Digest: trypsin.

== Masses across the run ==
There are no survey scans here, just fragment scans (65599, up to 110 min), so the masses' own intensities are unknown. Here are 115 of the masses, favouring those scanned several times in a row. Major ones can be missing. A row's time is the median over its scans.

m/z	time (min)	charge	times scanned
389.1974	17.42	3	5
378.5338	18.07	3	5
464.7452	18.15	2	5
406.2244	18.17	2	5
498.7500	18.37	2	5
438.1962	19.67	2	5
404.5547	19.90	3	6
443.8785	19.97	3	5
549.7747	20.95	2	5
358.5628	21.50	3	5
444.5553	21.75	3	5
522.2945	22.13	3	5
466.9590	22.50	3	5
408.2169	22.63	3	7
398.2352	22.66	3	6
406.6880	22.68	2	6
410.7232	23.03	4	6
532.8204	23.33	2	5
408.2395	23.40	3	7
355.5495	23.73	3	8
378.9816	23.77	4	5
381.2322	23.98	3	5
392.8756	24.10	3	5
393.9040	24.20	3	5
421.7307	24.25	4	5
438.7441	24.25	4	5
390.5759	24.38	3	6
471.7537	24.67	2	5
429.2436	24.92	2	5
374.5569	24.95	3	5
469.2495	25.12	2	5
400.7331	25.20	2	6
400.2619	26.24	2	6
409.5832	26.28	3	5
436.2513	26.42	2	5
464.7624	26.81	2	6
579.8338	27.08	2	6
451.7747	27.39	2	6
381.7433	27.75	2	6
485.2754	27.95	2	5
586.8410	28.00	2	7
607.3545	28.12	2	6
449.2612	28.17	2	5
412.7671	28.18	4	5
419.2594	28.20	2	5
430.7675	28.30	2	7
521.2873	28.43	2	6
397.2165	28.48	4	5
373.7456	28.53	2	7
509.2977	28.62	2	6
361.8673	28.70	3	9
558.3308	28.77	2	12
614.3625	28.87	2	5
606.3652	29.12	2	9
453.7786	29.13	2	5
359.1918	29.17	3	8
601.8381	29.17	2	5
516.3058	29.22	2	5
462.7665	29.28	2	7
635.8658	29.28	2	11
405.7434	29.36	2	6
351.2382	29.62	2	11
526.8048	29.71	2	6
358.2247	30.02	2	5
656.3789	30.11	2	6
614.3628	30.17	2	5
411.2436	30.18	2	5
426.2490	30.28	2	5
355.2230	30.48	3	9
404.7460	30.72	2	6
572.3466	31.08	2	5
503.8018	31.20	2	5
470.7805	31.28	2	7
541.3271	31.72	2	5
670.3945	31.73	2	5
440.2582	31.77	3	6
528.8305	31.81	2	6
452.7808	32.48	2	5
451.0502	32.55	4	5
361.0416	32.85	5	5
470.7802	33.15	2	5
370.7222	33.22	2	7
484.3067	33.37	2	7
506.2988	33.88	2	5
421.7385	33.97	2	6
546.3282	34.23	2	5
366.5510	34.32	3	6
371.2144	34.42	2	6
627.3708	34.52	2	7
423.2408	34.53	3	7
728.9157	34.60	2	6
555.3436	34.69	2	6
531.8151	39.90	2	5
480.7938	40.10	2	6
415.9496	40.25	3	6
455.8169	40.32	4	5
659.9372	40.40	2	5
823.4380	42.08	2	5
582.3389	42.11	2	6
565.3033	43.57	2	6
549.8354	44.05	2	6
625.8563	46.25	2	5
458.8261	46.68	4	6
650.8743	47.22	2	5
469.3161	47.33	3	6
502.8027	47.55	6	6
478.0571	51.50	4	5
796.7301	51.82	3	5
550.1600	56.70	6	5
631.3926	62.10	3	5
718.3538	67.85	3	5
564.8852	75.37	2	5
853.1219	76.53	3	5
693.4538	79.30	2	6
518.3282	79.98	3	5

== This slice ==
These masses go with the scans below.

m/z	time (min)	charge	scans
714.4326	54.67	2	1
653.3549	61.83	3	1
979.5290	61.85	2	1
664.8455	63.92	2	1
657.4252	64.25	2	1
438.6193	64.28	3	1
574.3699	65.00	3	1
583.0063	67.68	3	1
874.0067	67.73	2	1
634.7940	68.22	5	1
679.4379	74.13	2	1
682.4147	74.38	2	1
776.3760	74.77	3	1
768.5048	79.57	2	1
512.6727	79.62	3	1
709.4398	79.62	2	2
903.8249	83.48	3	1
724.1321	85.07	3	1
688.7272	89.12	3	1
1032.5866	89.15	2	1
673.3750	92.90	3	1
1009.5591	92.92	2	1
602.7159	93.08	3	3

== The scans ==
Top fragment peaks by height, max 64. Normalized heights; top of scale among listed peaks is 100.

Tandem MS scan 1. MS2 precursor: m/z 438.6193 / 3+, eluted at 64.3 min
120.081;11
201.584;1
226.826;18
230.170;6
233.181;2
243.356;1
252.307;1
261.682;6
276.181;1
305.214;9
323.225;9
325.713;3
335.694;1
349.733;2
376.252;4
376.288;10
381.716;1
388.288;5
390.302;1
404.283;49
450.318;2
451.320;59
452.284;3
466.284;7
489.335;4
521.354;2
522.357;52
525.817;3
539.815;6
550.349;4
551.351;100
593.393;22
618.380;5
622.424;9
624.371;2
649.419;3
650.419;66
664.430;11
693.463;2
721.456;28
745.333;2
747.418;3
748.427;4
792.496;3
Interpretation: (+304.21)-VFVAAAK(+304.21)
Match probability: 99%
Close rivals: none in contention
Annotation: b2 (551.351), b3 (650.419), y1 (451.320), y2 (522.357), b1 (404.283), b4 (721.456), y3 (593.393), imm F (120.081), y4 (664.430), a1 (376.288), a3 (622.424), whole tag (305.214), y2(2+) (261.682), b5 (792.496), a4 (693.463)

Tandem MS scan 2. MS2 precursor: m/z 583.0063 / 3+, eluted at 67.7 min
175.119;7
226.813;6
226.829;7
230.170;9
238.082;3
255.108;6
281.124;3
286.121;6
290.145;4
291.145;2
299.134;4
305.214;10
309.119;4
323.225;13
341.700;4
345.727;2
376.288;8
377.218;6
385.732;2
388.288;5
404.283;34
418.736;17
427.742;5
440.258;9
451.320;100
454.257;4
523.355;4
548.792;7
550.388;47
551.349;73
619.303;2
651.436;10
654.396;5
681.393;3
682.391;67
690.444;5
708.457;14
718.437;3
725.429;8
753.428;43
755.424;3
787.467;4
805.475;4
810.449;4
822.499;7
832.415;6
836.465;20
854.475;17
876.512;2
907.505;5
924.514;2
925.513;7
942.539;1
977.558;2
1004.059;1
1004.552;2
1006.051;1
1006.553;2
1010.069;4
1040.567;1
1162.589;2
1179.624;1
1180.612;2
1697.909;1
Interpretation: (+304.21)-VFMATANGTVK(+304.21)
Match probability: 99%
Close rivals: none in contention
Annotation: y1 (451.320), b2 (551.349), b3 (682.391), y2 (550.388), b4 (753.428), b1 (404.283), b5-18 (836.465), b5 (854.475), y4 (708.457), whole tag (305.214), y3 (651.436), a4 (725.429), a1 (376.288), y5 (822.499), b6 (925.513), a3 (654.396), y4-18 (690.444), b6-18 (907.505), y5-17 (805.475), a2 (523.355), y6-17 (876.512), y4-18(2+) (345.727), y7-17 (977.558), b9-18 (1179.624)

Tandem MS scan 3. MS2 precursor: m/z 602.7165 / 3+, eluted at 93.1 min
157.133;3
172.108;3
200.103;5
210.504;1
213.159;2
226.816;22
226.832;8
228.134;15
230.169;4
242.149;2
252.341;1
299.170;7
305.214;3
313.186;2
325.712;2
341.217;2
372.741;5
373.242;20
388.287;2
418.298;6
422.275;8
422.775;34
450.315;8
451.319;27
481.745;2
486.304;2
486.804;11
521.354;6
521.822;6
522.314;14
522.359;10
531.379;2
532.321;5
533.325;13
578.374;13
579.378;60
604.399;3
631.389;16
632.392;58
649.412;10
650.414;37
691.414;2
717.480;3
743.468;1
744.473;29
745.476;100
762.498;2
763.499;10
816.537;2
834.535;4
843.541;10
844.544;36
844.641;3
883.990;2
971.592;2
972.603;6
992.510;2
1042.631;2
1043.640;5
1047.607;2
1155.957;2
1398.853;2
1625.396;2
Interpretation: (+304.21)-IDVIVQALAGAK(+304.21)
Match probability: 99%
Close rivals: none in contention
Annotation: b4 (745.476), y3 (579.378), b3 (632.392), y4 (650.414), b5 (844.544), y1 (451.319), internal VQ (228.134), b2 (533.325), y5 (763.499), y2 (522.359), internal VQA (299.170), b6 (972.603), b1 (418.298), internal QA (200.103), b7 (1043.640), y6 (834.535), a4 (717.480), a3 (604.399), internal QA-28 (172.108), whole tag (305.214), internal VI (213.159), internal QAL (313.186), y4(2+) (325.712), internal IVQ (341.217), internal LAG (242.149)

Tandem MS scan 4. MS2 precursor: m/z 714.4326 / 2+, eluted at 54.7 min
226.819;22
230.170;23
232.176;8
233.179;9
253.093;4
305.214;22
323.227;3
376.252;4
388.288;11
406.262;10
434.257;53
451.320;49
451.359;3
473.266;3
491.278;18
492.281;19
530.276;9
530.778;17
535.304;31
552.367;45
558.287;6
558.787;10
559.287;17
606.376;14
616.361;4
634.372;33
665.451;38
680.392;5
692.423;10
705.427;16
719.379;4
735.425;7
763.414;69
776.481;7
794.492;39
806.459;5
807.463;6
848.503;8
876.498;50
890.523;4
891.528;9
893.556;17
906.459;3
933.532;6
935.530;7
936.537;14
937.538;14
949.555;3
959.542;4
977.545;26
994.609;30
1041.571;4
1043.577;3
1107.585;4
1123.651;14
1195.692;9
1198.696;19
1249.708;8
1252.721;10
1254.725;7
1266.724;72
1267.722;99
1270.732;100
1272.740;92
Interpretation: (+304.21)-ETVELTK(+304.21)
Match probability: 99%
Close rivals: none in contention
Annotation: b4 (763.414), b1 (434.257), b5 (876.498), y1 (451.320), y2 (552.367), y4 (794.492), y3 (665.451), b3 (634.372), b2 (535.304), y6 (994.609), b6 (977.545), whole tag (305.214), y5 (893.556), precursor-18(2+) (705.427), a3 (606.376), a1 (406.262), a5 (848.503), a4 (735.425), y4-18 (776.481), b6-18 (959.542), b3-18 (616.361), a6 (949.555)

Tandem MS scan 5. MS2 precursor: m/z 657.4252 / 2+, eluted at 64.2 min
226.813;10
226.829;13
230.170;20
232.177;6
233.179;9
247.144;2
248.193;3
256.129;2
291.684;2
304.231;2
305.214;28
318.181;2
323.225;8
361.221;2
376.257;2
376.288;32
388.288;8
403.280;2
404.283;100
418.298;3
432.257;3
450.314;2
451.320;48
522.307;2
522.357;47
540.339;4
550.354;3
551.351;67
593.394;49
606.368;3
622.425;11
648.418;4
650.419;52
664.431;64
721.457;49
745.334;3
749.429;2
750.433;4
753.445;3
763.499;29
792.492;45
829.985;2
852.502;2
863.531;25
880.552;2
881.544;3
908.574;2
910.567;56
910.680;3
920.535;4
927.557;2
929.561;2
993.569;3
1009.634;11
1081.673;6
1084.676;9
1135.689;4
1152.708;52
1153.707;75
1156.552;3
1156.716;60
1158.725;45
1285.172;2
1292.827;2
The same neutral mass as scan 1, in a different charge state and at about the same time. The peaks in common include that scan's b2, b3, b4, b5, y1, y2, y3 and y4.
Interpretation: (+304.21)-VFVAAAK(+304.21)
Match probability: 99%
Close rivals: none in contention
Annotation: b1 (404.283), b2 (551.351), y4 (664.431), y6 (910.567), b3 (650.419), y3 (593.394), b4 (721.457), y1 (451.320), y2 (522.357), b5 (792.492), a1 (376.288), y5 (763.499), whole tag (305.214), b6 (863.531), a3 (622.425), precursor-18(2+) (648.418), internal FVA (318.181), internal FV (247.144)

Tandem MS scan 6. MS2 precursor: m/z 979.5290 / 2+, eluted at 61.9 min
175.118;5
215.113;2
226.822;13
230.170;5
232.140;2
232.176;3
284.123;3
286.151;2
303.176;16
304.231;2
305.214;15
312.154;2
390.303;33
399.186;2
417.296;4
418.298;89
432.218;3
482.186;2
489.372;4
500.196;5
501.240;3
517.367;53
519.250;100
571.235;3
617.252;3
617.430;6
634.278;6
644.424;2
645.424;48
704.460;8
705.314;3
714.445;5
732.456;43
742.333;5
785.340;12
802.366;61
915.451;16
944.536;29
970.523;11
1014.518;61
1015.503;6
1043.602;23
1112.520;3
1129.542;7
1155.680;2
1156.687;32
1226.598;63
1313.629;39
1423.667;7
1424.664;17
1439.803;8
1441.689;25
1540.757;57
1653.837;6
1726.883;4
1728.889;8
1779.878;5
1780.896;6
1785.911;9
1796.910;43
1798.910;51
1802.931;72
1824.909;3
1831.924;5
Interpretation: (+304.21)-IVQSPDVIPADSEAGR
Match probability: 99%
Close rivals: none in contention
Annotation: y5 (519.250), b1 (418.298), y12 (1226.598), y10 (1014.518), y8 (802.366), y15 (1540.757), b2 (517.367), b3 (645.424), b4 (732.456), y13 (1313.629), a1 (390.303), b8 (1156.687), b6 (944.536), y14 (1441.689), b7 (1043.602), y14-17 (1424.664), y9 (915.451), y3 (303.176), whole tag (305.214), y8-17 (785.340), precursor-18(2+) (970.523), a4 (704.460), b11 (1439.803), y14-18 (1423.667), y11 (1129.542), a3 (617.430), y6 (634.278), b4-18 (714.445), internal PADSE (500.196), y1 (175.118), a2 (489.372), internal PAD (284.123), y7 (705.314), y11-17 (1112.520), internal PADSEA (571.235), y5-18 (501.240), y6-17 (617.252), y4 (432.218), internal SPDV (399.186), y2 (232.140), y2-17 (215.113), y3-17 (286.151), internal PDV (312.154)

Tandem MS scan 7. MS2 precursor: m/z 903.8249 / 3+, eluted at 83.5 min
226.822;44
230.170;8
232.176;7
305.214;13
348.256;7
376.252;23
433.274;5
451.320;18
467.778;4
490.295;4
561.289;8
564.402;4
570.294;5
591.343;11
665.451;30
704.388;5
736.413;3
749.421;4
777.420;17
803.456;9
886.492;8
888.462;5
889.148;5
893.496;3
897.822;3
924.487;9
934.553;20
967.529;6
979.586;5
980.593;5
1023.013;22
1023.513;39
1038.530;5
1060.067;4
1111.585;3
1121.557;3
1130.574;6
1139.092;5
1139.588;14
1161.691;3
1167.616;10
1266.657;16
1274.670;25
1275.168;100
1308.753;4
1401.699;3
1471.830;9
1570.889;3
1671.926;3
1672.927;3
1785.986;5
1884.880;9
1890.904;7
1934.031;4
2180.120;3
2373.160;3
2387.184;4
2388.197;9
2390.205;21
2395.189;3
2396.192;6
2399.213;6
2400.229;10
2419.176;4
Interpretation: (+304.21)-AGGTWFNTVYFARPGDTLK(+304.21)
Match probability: 99%
Close rivals: none in contention
Annotation: b16(2+) isotope (1023.513), y3 (665.451), b1 (376.252), b16(2+) (1023.013), y6 (934.553), y1 (451.320), b5 (777.420), b8 (1139.588), whole tag (305.214), b4 (591.343), y18(2+) (1167.616), b6 (924.487), y10 (1471.830), a1 (348.256), y17-17(2+) (1130.574), b7 (1038.530), b2 (433.274), b13(2+) (888.462), y17(2+) (1139.092), y13 (1785.986), b3 (490.295), y15(2+) (1060.067), a5 (749.421), y2 (564.402), y9 (1308.753), y6(2+) (467.778), b10 (1401.699), precursor-18(3+) (897.822), y11 (1570.889), y12 isotope (1672.927), b8-18 (1121.557), y8 (1161.691), y13(2+) (893.496), y10(2+) (736.413), a8 (1111.585), y12 (1671.926)

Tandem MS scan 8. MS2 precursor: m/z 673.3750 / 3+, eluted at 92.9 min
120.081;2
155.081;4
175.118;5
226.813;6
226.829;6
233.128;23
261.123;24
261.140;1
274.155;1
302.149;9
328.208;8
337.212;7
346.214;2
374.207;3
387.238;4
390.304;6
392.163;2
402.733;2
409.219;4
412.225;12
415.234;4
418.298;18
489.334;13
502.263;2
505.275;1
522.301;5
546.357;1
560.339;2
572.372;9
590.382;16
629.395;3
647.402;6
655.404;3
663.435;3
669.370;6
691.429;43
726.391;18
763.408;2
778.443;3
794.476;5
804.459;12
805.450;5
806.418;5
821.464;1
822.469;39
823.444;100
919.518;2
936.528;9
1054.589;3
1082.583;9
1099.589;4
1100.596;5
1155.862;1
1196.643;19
Interpretation: (+304.21)-IATTMPYIPGFLSFR
Match probability: 99%
Close rivals: none in contention
Annotation: y7 (823.444), b4 (691.429), b5 (822.469), internal PY (261.123), internal PY-28 (233.128), y10 (1196.643), b1 (418.298), y6 (726.391), b3 (590.382), b2 (489.334), b5-18 (804.459), y7(2+) (412.225), internal PGF (302.149), y8 (936.528), b7 (1082.583), b3-18 (572.372), a1 (390.304), y5 (669.370), y7-17 (806.418), a5 (794.476), y4 (522.301), y9 isotope (1100.596), y1 (175.118), y3 (409.219), internal PG (155.081), y9 (1099.589), internal IPGF (415.234), a7 (1054.589), internal PYI (374.207), a4 (663.435), internal PGFLS (502.263), internal MPY (392.163), imm F (120.081), b6 (919.518), y4-17 (505.275)

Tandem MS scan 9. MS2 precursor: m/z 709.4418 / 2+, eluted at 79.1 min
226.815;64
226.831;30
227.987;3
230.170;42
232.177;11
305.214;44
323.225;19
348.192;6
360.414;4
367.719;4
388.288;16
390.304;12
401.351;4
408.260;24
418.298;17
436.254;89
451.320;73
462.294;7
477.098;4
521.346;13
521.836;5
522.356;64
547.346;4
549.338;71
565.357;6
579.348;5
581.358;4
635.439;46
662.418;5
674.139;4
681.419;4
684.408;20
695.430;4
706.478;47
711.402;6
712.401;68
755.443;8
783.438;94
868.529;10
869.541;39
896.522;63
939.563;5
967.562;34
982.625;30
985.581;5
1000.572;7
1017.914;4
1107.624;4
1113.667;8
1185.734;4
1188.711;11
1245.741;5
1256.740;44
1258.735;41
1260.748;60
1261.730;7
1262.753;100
Interpretation: (+304.21)-MLYALAK(+304.21)
Match probability: 99%
Close rivals: none in contention
Annotation: b4 (783.438), b1 (436.254), y1 (451.320), b2 (549.338), b3 (712.401), y2 (522.356), b5 (896.522), y4 (706.478), y3 (635.439), whole tag (305.214), y5 (869.541), b6 (967.562), y6 (982.625), a1 (408.260), a3 (684.408), a2 (521.346), a5 (868.529), a4 (755.443), internal LYA (348.192), a6 (939.563)

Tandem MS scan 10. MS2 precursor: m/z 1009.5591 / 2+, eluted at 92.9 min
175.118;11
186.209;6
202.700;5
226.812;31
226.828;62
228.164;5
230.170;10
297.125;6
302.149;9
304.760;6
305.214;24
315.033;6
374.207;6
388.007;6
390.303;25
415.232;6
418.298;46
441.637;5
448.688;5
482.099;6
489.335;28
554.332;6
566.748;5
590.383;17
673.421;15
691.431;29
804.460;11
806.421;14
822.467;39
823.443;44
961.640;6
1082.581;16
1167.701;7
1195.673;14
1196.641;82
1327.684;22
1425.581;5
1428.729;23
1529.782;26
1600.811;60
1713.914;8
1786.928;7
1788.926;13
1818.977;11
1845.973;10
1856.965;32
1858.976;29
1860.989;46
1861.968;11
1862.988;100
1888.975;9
Same neutral mass as scan 8, at another charge and at about the same time. Shared peaks include scan 8's b2, b3, b4, b5, b7, y1, y7 and y10.
Interpretation: (+304.21)-IATTMPYIPGFLSFR
Match probability: 99%
Close rivals: none in contention
Annotation: y10 (1196.641), y14 (1600.811), b1 (418.298), y7 (823.443), b5 (822.467), b4 (691.431), b2 (489.335), y13 (1529.782), a1 (390.303), whole tag (305.214), y12 (1428.729), y11 (1327.684), b3 (590.383), b7 (1082.581), b4-18 (673.421), b8 (1195.673), y7-17 (806.421), b5-18 (804.460), y1 (175.118), internal PGF (302.149), internal IPGF (415.232), internal PYI (374.207)

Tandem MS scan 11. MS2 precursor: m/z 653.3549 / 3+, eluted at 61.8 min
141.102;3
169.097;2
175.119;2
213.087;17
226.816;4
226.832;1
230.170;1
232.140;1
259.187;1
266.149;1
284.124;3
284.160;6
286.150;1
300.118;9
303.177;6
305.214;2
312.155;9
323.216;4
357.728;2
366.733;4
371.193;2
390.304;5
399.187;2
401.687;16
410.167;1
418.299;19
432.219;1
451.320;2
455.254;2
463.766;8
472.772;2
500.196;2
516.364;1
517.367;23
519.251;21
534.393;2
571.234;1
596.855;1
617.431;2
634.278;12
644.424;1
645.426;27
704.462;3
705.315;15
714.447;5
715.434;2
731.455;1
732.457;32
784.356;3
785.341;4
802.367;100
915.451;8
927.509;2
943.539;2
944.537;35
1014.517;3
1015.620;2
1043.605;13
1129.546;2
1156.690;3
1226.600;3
Same neutral mass as scan 6, at another charge and at about the same time. Recurring here: scan 6's y5, y6, y7, y8, y9, y10, y11 and y12.
Interpretation: (+304.21)-IVQSPDVIPADSEAGR
Match probability: 99%
Close rivals: none in contention
Annotation: y8 (802.367), b6 (944.537), b4 (732.457), b3 (645.426), b2 (517.367), y5 (519.251), b1 (418.299), internal PD (213.087), y8(2+) (401.687), y7 (705.315), b7 (1043.605), y6 (634.278), internal SPD (300.118), internal PDV (312.155), y9 (915.451), y3 (303.177), b4-18 (714.447), a1 (390.304), y8-17 (785.341), internal PAD (284.124), y12 (1226.600), a4 (704.462), internal PA-28 (141.102), y8-18 (784.356), y10 (1014.517), b8 (1156.690), whole tag (305.214), y1 (175.119), internal PADSE (500.196), b4-17 (715.434), internal SPDV (399.187), a3 (617.431), y11 (1129.546), internal PA (169.097), b6-17 (927.509), internal PADSEA (571.234), y4 (432.219), y3-17 (286.150), y2 (232.140)

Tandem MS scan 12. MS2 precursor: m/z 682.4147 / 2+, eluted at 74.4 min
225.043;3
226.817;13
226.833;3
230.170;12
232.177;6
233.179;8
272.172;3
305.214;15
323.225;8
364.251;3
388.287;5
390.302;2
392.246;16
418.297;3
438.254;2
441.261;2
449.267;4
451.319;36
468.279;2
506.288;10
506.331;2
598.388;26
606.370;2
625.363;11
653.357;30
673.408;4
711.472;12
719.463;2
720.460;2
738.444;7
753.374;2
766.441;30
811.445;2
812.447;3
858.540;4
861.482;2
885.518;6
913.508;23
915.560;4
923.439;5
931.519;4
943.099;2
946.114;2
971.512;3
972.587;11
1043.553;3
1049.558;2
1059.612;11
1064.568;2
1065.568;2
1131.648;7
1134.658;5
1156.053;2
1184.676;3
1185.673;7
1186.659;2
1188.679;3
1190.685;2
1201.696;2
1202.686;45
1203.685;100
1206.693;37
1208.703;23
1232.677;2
Interpretation: (+304.21)-SGGFLFK(+304.21)
Match probability: 99%
Close rivals: none in contention
Annotation: y1 (451.319), b4 (653.357), b5 (766.441), y2 (598.388), b6 (913.508), b1 (392.246), whole tag (305.214), y3 (711.472), a4 (625.363), y6 (972.587), b3 (506.288), a5 (738.444), a6 (885.518), y4 (858.540), b2 (449.267), y5 (915.560), precursor-18(2+) (673.408), a1 (364.251)

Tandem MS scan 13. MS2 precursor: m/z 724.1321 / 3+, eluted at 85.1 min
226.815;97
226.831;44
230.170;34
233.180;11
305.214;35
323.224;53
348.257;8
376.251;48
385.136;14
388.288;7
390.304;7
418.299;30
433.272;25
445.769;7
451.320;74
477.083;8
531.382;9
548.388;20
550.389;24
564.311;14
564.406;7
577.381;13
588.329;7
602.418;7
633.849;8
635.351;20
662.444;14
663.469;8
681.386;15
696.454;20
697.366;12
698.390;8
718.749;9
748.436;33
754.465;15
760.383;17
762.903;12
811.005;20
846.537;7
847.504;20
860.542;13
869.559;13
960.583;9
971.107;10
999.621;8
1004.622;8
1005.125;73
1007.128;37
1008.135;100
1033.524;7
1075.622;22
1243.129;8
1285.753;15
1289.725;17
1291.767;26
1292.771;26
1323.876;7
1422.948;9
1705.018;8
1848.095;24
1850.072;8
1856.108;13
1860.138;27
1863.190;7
Interpretation: (+304.21)-QMAIVLDK(+304.21)IVK(+304.21)
Match probability: 99%
Close rivals: none in contention
Annotation: y1 (451.320), whole tag (305.214), b4 (748.436), b1 (433.272), y2 (550.389), b7 (1075.622), b9(2+) (811.005), b3 (635.351), y4(2+) (548.388), b5 (847.504), b8(2+) (754.465), y6(2+) (662.444), b2 (564.311), b10(2+) (860.542), y10(2+) (869.559), b6 (960.583), y7 (1422.948), y3 (663.469), y6 (1323.876)

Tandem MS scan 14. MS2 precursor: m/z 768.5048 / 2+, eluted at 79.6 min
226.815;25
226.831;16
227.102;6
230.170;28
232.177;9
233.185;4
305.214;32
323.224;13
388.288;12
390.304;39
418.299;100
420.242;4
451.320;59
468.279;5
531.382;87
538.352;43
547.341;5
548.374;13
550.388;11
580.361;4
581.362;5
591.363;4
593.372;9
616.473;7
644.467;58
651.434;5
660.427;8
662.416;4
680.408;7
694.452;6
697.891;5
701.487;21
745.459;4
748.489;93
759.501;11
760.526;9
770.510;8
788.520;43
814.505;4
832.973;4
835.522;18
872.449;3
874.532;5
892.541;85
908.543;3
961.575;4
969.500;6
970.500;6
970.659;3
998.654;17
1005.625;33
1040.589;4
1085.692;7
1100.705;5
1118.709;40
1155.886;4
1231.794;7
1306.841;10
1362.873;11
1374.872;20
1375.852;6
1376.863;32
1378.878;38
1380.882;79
Interpretation: (+304.21)-ILIGSPLSK(+304.21)
Match probability: 99%
Close rivals: none in contention
Annotation: b1 (418.299), y4 (748.489), b2 (531.382), y6 (892.541), y1 (451.320), b3 (644.467), b5 (788.520), y2 (538.352), y8 (1118.709), a1 (390.304), y7 (1005.625), whole tag (305.214), b4 (701.487), y5 (835.522), b7 (998.654), precursor-18(2+) (759.501), a5 (760.526), b5-18 (770.510), a3 (616.473), b8 (1085.692), y6-18 (874.532), y8-18 (1100.705), y3 (651.434), a7 (970.659)

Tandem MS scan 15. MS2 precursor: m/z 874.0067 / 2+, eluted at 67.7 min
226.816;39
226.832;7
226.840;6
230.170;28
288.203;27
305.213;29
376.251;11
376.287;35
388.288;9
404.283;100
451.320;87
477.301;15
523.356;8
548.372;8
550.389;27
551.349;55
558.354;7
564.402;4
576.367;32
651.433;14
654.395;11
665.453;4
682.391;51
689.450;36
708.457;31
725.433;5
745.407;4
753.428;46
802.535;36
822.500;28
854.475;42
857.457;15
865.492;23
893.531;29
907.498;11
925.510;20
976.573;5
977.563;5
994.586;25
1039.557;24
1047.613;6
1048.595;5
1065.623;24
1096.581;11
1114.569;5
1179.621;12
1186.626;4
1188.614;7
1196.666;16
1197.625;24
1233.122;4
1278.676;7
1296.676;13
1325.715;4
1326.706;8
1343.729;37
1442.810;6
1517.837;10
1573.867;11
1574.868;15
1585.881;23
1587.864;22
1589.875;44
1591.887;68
The same neutral mass as scan 2, in a different charge state and at about the same time. Shared peaks include that scan's b4, b5, b6, y1, y2, y3, y4 and y5.
Interpretation: (+304.21)-VFMATANGTVK(+304.21)
Match probability: 99%
Close rivals: none in contention
Annotation: b1 (404.283), y1 (451.320), b2 (551.349), b3 (682.391), b4 (753.428), b5 (854.475), y10 (1343.729), a1 (376.287), y4 (708.457), whole tag (305.213), y6 (893.531), y5 (822.500), y2 (550.389), y7 (994.586), b9 (1197.625), b7 (1039.557), y8 (1065.623), precursor-17(2+) (865.492), b6 (925.510), y9 (1196.666), y3 (651.433), b9-18 (1179.621), b8 (1096.581), a3 (654.395), b6-18 (907.498), a2 (523.356), y10-17 (1326.706), b10-18 (1278.676), y8-18 (1047.613), a4 (725.433), y8-17 (1048.595), y7-17 (977.563), y7-18 (976.573), y10-18 (1325.715)

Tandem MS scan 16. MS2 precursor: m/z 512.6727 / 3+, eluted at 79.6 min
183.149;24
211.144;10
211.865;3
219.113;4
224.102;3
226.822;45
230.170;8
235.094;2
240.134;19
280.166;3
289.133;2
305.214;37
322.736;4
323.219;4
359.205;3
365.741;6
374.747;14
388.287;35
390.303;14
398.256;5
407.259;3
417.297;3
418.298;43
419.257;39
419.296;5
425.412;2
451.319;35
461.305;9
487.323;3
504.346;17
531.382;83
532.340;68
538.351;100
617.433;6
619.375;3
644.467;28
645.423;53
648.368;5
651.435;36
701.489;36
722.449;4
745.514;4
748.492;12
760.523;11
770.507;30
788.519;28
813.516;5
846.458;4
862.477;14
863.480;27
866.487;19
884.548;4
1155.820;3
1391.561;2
Same neutral mass as scan 14, at another charge and at about the same time. Recurring here: scan 14's b2, b3, b4, b5, y1, y2, y3 and y4.
Interpretation: (+304.21)-ILIGSPLSK(+304.21)
Match probability: 99%
Close rivals: none in contention
Annotation: y2 (538.351), b2 (531.382), b1 (418.298), whole tag (305.214), y3 (651.435), b4 (701.489), y1 (451.319), b5-18 (770.507), b3 (644.467), b5 (788.519), internal PL-28 (183.149), a1 (390.303), y4(2+) (374.747), y4 (748.492), a5 (760.523), internal PL (211.144), y4-18(2+) (365.741)

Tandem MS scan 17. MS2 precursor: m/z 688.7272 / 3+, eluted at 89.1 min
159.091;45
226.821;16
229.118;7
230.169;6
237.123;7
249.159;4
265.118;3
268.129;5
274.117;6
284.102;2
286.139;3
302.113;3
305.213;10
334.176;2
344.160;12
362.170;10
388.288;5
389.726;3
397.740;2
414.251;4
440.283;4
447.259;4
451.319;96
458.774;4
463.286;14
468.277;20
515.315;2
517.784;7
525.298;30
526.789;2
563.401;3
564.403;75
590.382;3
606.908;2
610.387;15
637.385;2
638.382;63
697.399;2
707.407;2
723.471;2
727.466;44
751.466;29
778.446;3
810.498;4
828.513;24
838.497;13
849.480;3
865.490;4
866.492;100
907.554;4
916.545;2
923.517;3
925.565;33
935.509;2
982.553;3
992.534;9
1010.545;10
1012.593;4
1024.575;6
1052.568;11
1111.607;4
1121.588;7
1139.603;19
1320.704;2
Interpretation: (+304.21)-YGILDWSPTYLK(+304.21)
Match probability: 99%
Close rivals: none in contention
Annotation: b5 (866.492), y1 (451.319), y2 (564.403), b3 (638.382), imm W (159.091), y3 (727.466), y5 (925.565), b2 (525.298), b4 (751.466), y4 (828.513), b1 (468.277), b7 (1139.603), a3 (610.387), y5(2+) (463.286), a5 (838.497), internal PTY-18 (344.160), b6 (1052.568), whole tag (305.213), internal PTY (362.170), internal LD (229.118), internal TY-28 (237.123), b7-18 (1121.588), internal WS (274.117), a6 (1024.575), internal SPT-18 (268.129), y5-18 (907.554), y4-18 (810.498), y6 (1012.593), a1 (440.283), a7 (1111.607), internal SPT (286.139), internal DW (302.113), internal TY (265.118), a4 (723.471)

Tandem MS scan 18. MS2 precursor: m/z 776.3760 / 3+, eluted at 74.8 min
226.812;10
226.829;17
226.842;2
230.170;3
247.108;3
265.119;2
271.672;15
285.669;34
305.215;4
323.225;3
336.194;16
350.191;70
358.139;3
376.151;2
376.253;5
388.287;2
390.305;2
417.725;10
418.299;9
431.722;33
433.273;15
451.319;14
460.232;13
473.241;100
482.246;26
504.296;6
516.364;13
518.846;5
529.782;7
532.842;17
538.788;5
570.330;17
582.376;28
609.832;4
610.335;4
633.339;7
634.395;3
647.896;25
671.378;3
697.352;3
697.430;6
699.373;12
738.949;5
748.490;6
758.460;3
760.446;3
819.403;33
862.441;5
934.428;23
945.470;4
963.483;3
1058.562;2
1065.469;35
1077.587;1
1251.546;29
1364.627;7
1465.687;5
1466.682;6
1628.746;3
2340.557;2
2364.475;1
Interpretation: (+304.21)-AGHEYTLWMDGEEVMVR
Match probability: 99%
Close rivals: none in contention
Annotation: b6-18(2+) (473.241), b4(2+) (350.191), y9 (1065.469), b3(2+) (285.669), b5(2+) (431.722), y7 (819.403), y10 (1251.546), b6(2+) (482.246), y8 (934.428), b3 (570.330), b2 (433.273), b4 (699.373), y11 (1364.627), b7-18(2+) (529.782), y5 (633.339), y12 isotope (1466.682), y4 (504.296), b5 (862.441), b7(2+) (538.788), y12 (1465.687), b1 (376.253), whole tag (305.215), b6-18 (945.470), b6 (963.483), internal YT-18 (247.108), b9(2+) (697.352), a4 (671.378), y13 (1628.746), internal YT (265.119), b7-18 (1058.562)

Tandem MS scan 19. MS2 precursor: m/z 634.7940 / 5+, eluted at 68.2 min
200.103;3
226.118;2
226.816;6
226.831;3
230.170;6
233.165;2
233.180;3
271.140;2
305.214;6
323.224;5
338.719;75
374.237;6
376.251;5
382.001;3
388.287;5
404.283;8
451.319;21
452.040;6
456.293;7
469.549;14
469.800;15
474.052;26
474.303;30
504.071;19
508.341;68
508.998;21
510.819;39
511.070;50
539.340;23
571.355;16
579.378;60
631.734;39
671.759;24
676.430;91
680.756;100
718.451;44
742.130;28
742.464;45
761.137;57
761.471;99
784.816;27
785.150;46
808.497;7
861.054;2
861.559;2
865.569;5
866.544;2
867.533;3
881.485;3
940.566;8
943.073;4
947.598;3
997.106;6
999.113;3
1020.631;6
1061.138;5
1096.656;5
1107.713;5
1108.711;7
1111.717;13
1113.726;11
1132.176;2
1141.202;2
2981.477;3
Interpretation: (+304.21)-AHFK(+304.21)K(+304.21)PVTAFIAGAAAPAGK(+304.21)
Match probability: 98%
Close rivals: none in contention
Annotation: b10(3+) (680.756), b13(3+) isotope (761.471), y4 (676.430), y4(2+) (338.719), y2 (508.341), y3 (579.378), b13(3+) (761.137), b14(3+) isotope (785.150), b12(3+) isotope (742.464), b11(3+) (718.451), b9(3+) (631.734), b12(3+) (742.130), b14(3+) (784.816), y1 (451.319), b5(3+) (508.998), b15(3+) (808.497), whole tag (305.214), y5(2+) (374.237), b10(2+) (1020.631), b1 (376.251), internal AGA (200.103), b7(2+) isotope (861.559), internal PAG (226.118), b7(2+) (861.054), internal AGAA (271.140), b13(2+) (1141.202)

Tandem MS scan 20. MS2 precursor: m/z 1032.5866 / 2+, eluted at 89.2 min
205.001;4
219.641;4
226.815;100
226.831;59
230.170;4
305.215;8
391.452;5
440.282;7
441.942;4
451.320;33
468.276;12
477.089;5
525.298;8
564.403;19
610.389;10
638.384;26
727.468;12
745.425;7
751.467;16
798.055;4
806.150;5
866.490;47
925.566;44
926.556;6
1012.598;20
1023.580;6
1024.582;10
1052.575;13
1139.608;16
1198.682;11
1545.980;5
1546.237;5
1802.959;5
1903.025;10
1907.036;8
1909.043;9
The same neutral mass as scan 17, at another charge and at about the same time. Recurring here: that scan's b5, b6, b7, y1, y2, y3, y5 and y6.
Interpretation: (+304.21)-YGILDWSPTYLK(+304.21)
Match probability: 99%
Close rivals: none in contention
Annotation: b5 (866.490), y5 (925.566), y1 (451.320), b3 (638.384), y6 (1012.598), y2 (564.403), b4 (751.467), b7 (1139.608), b6 (1052.575), b1 (468.276), y3 (727.468), y7 (1198.682), a6 (1024.582), a3 (610.389), b2 (525.298), whole tag (305.215), a1 (440.282), precursor-18(2+) (1023.580)

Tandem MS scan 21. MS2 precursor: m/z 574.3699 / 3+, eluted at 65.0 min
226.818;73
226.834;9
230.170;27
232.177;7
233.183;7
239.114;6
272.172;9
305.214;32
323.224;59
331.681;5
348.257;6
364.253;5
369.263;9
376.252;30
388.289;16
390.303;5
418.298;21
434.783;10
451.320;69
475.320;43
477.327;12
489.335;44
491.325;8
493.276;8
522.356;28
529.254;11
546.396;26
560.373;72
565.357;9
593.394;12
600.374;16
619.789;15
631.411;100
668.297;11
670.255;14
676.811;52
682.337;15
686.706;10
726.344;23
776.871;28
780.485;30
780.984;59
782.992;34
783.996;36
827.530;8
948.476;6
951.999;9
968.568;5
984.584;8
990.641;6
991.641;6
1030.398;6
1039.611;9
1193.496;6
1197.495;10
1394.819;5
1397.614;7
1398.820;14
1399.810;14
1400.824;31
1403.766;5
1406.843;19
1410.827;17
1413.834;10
Interpretation: (+304.21)-K(+304.21)MIFAAK(+304.21)
Match probability: 90%
Close rivals: none in contention
Annotation: y1 (451.320), whole tag (305.214), y2 (522.356), b5(2+) (600.374), y3 (593.394), b2(2+) (434.783), b1(2+) (369.263), y6 (984.584), b3(2+) (491.325)

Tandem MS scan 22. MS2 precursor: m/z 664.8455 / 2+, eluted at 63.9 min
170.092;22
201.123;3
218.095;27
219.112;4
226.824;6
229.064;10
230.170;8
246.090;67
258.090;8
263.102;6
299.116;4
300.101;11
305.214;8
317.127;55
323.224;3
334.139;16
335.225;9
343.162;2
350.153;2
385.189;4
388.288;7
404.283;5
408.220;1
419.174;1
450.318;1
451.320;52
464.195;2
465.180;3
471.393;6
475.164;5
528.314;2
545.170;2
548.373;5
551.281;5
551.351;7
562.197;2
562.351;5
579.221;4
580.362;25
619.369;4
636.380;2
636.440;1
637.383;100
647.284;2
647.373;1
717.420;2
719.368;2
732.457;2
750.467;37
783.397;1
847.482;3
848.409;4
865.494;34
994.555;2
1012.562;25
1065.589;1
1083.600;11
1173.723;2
Interpretation: NMAFDLGEK(+304.21)
Match probability: 99%
Close rivals: none in contention
Annotation: y3 (637.383), b2 (246.090), b3 (317.127), y1 (451.320), y4 (750.467), y5 (865.494), a2 (218.095), y6 (1012.562), y2 (580.362), internal AFD (334.139), y7 (1083.600), b3-17 (300.101), b2-17 (229.064), whole tag (305.214), internal FD (263.102), y2-18 (562.351), y3-18 (619.369), b3-18 (299.116), internal AF (219.112), b5 (579.221), internal MAFD (465.180), y5-18 (847.482), b4 (464.195), internal MAF (350.153), y6-18 (994.555), b5-17 (562.197), y4-18 (732.457), y7-18 (1065.589)

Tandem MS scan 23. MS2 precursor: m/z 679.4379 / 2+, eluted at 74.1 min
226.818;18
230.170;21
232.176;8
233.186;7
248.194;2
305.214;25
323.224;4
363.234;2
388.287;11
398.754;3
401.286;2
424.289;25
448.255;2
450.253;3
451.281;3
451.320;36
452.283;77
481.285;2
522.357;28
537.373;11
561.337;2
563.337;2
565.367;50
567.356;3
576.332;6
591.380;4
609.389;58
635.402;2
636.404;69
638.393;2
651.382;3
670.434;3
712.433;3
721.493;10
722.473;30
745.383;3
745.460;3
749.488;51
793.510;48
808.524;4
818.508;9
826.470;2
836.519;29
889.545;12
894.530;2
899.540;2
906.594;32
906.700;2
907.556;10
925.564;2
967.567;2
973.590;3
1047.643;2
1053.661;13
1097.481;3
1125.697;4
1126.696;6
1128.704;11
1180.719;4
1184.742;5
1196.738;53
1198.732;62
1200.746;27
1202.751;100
Interpretation: (+304.21)-FIALSAK(+304.21)
Match probability: 99%
Close rivals: none in contention
Annotation: b1 (452.283), b3 (636.404), y3 (609.389), b4 (749.488), b2 (565.367), y5 (793.510), y1 (451.320), y6 (906.594), y4 (722.473), b5 (836.519), y2 (522.357), whole tag (305.214), a1 (424.289), b6-18 (889.545), a2 (537.373), a4 (721.493), b6 (907.556), b5-18 (818.508), a5 (808.524), y3-18 (591.380), precursor-18(2+) (670.434)

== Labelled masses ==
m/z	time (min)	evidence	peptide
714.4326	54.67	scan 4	(+304.21)-ETVELTK(+304.21)
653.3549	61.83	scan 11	(+304.21)-IVQSPDVIPADSEAGR
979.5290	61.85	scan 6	(+304.21)-IVQSPDVIPADSEAGR
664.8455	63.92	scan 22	NMAFDLGEK(+304.21)
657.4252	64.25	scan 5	(+304.21)-VFVAAAK(+304.21)
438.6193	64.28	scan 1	(+304.21)-VFVAAAK(+304.21)
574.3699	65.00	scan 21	(+304.21)-K(+304.21)MIFAAK(+304.21)
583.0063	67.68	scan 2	(+304.21)-VFMATANGTVK(+304.21)
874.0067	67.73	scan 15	(+304.21)-VFMATANGTVK(+304.21)
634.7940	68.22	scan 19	(+304.21)-AHFK(+304.21)K(+304.21)PVTAFIAGAAAPAGK(+304.21)
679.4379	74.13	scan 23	(+304.21)-FIALSAK(+304.21)
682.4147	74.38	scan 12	(+304.21)-SGGFLFK(+304.21)
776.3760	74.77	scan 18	(+304.21)-AGHEYTLWMDGEEVMVR
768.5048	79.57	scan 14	(+304.21)-ILIGSPLSK(+304.21)
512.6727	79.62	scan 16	(+304.21)-ILIGSPLSK(+304.21)
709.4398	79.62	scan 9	(+304.21)-MLYALAK(+304.21)
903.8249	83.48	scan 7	(+304.21)-AGGTWFNTVYFARPGDTLK(+304.21)
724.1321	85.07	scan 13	(+304.21)-QMAIVLDK(+304.21)IVK(+304.21)
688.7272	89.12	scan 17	(+304.21)-YGILDWSPTYLK(+304.21)
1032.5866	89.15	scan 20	(+304.21)-YGILDWSPTYLK(+304.21)
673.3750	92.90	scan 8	(+304.21)-IATTMPYIPGFLSFR
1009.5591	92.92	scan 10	(+304.21)-IATTMPYIPGFLSFR
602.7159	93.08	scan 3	(+304.21)-IDVIVQALAGAK(+304.21)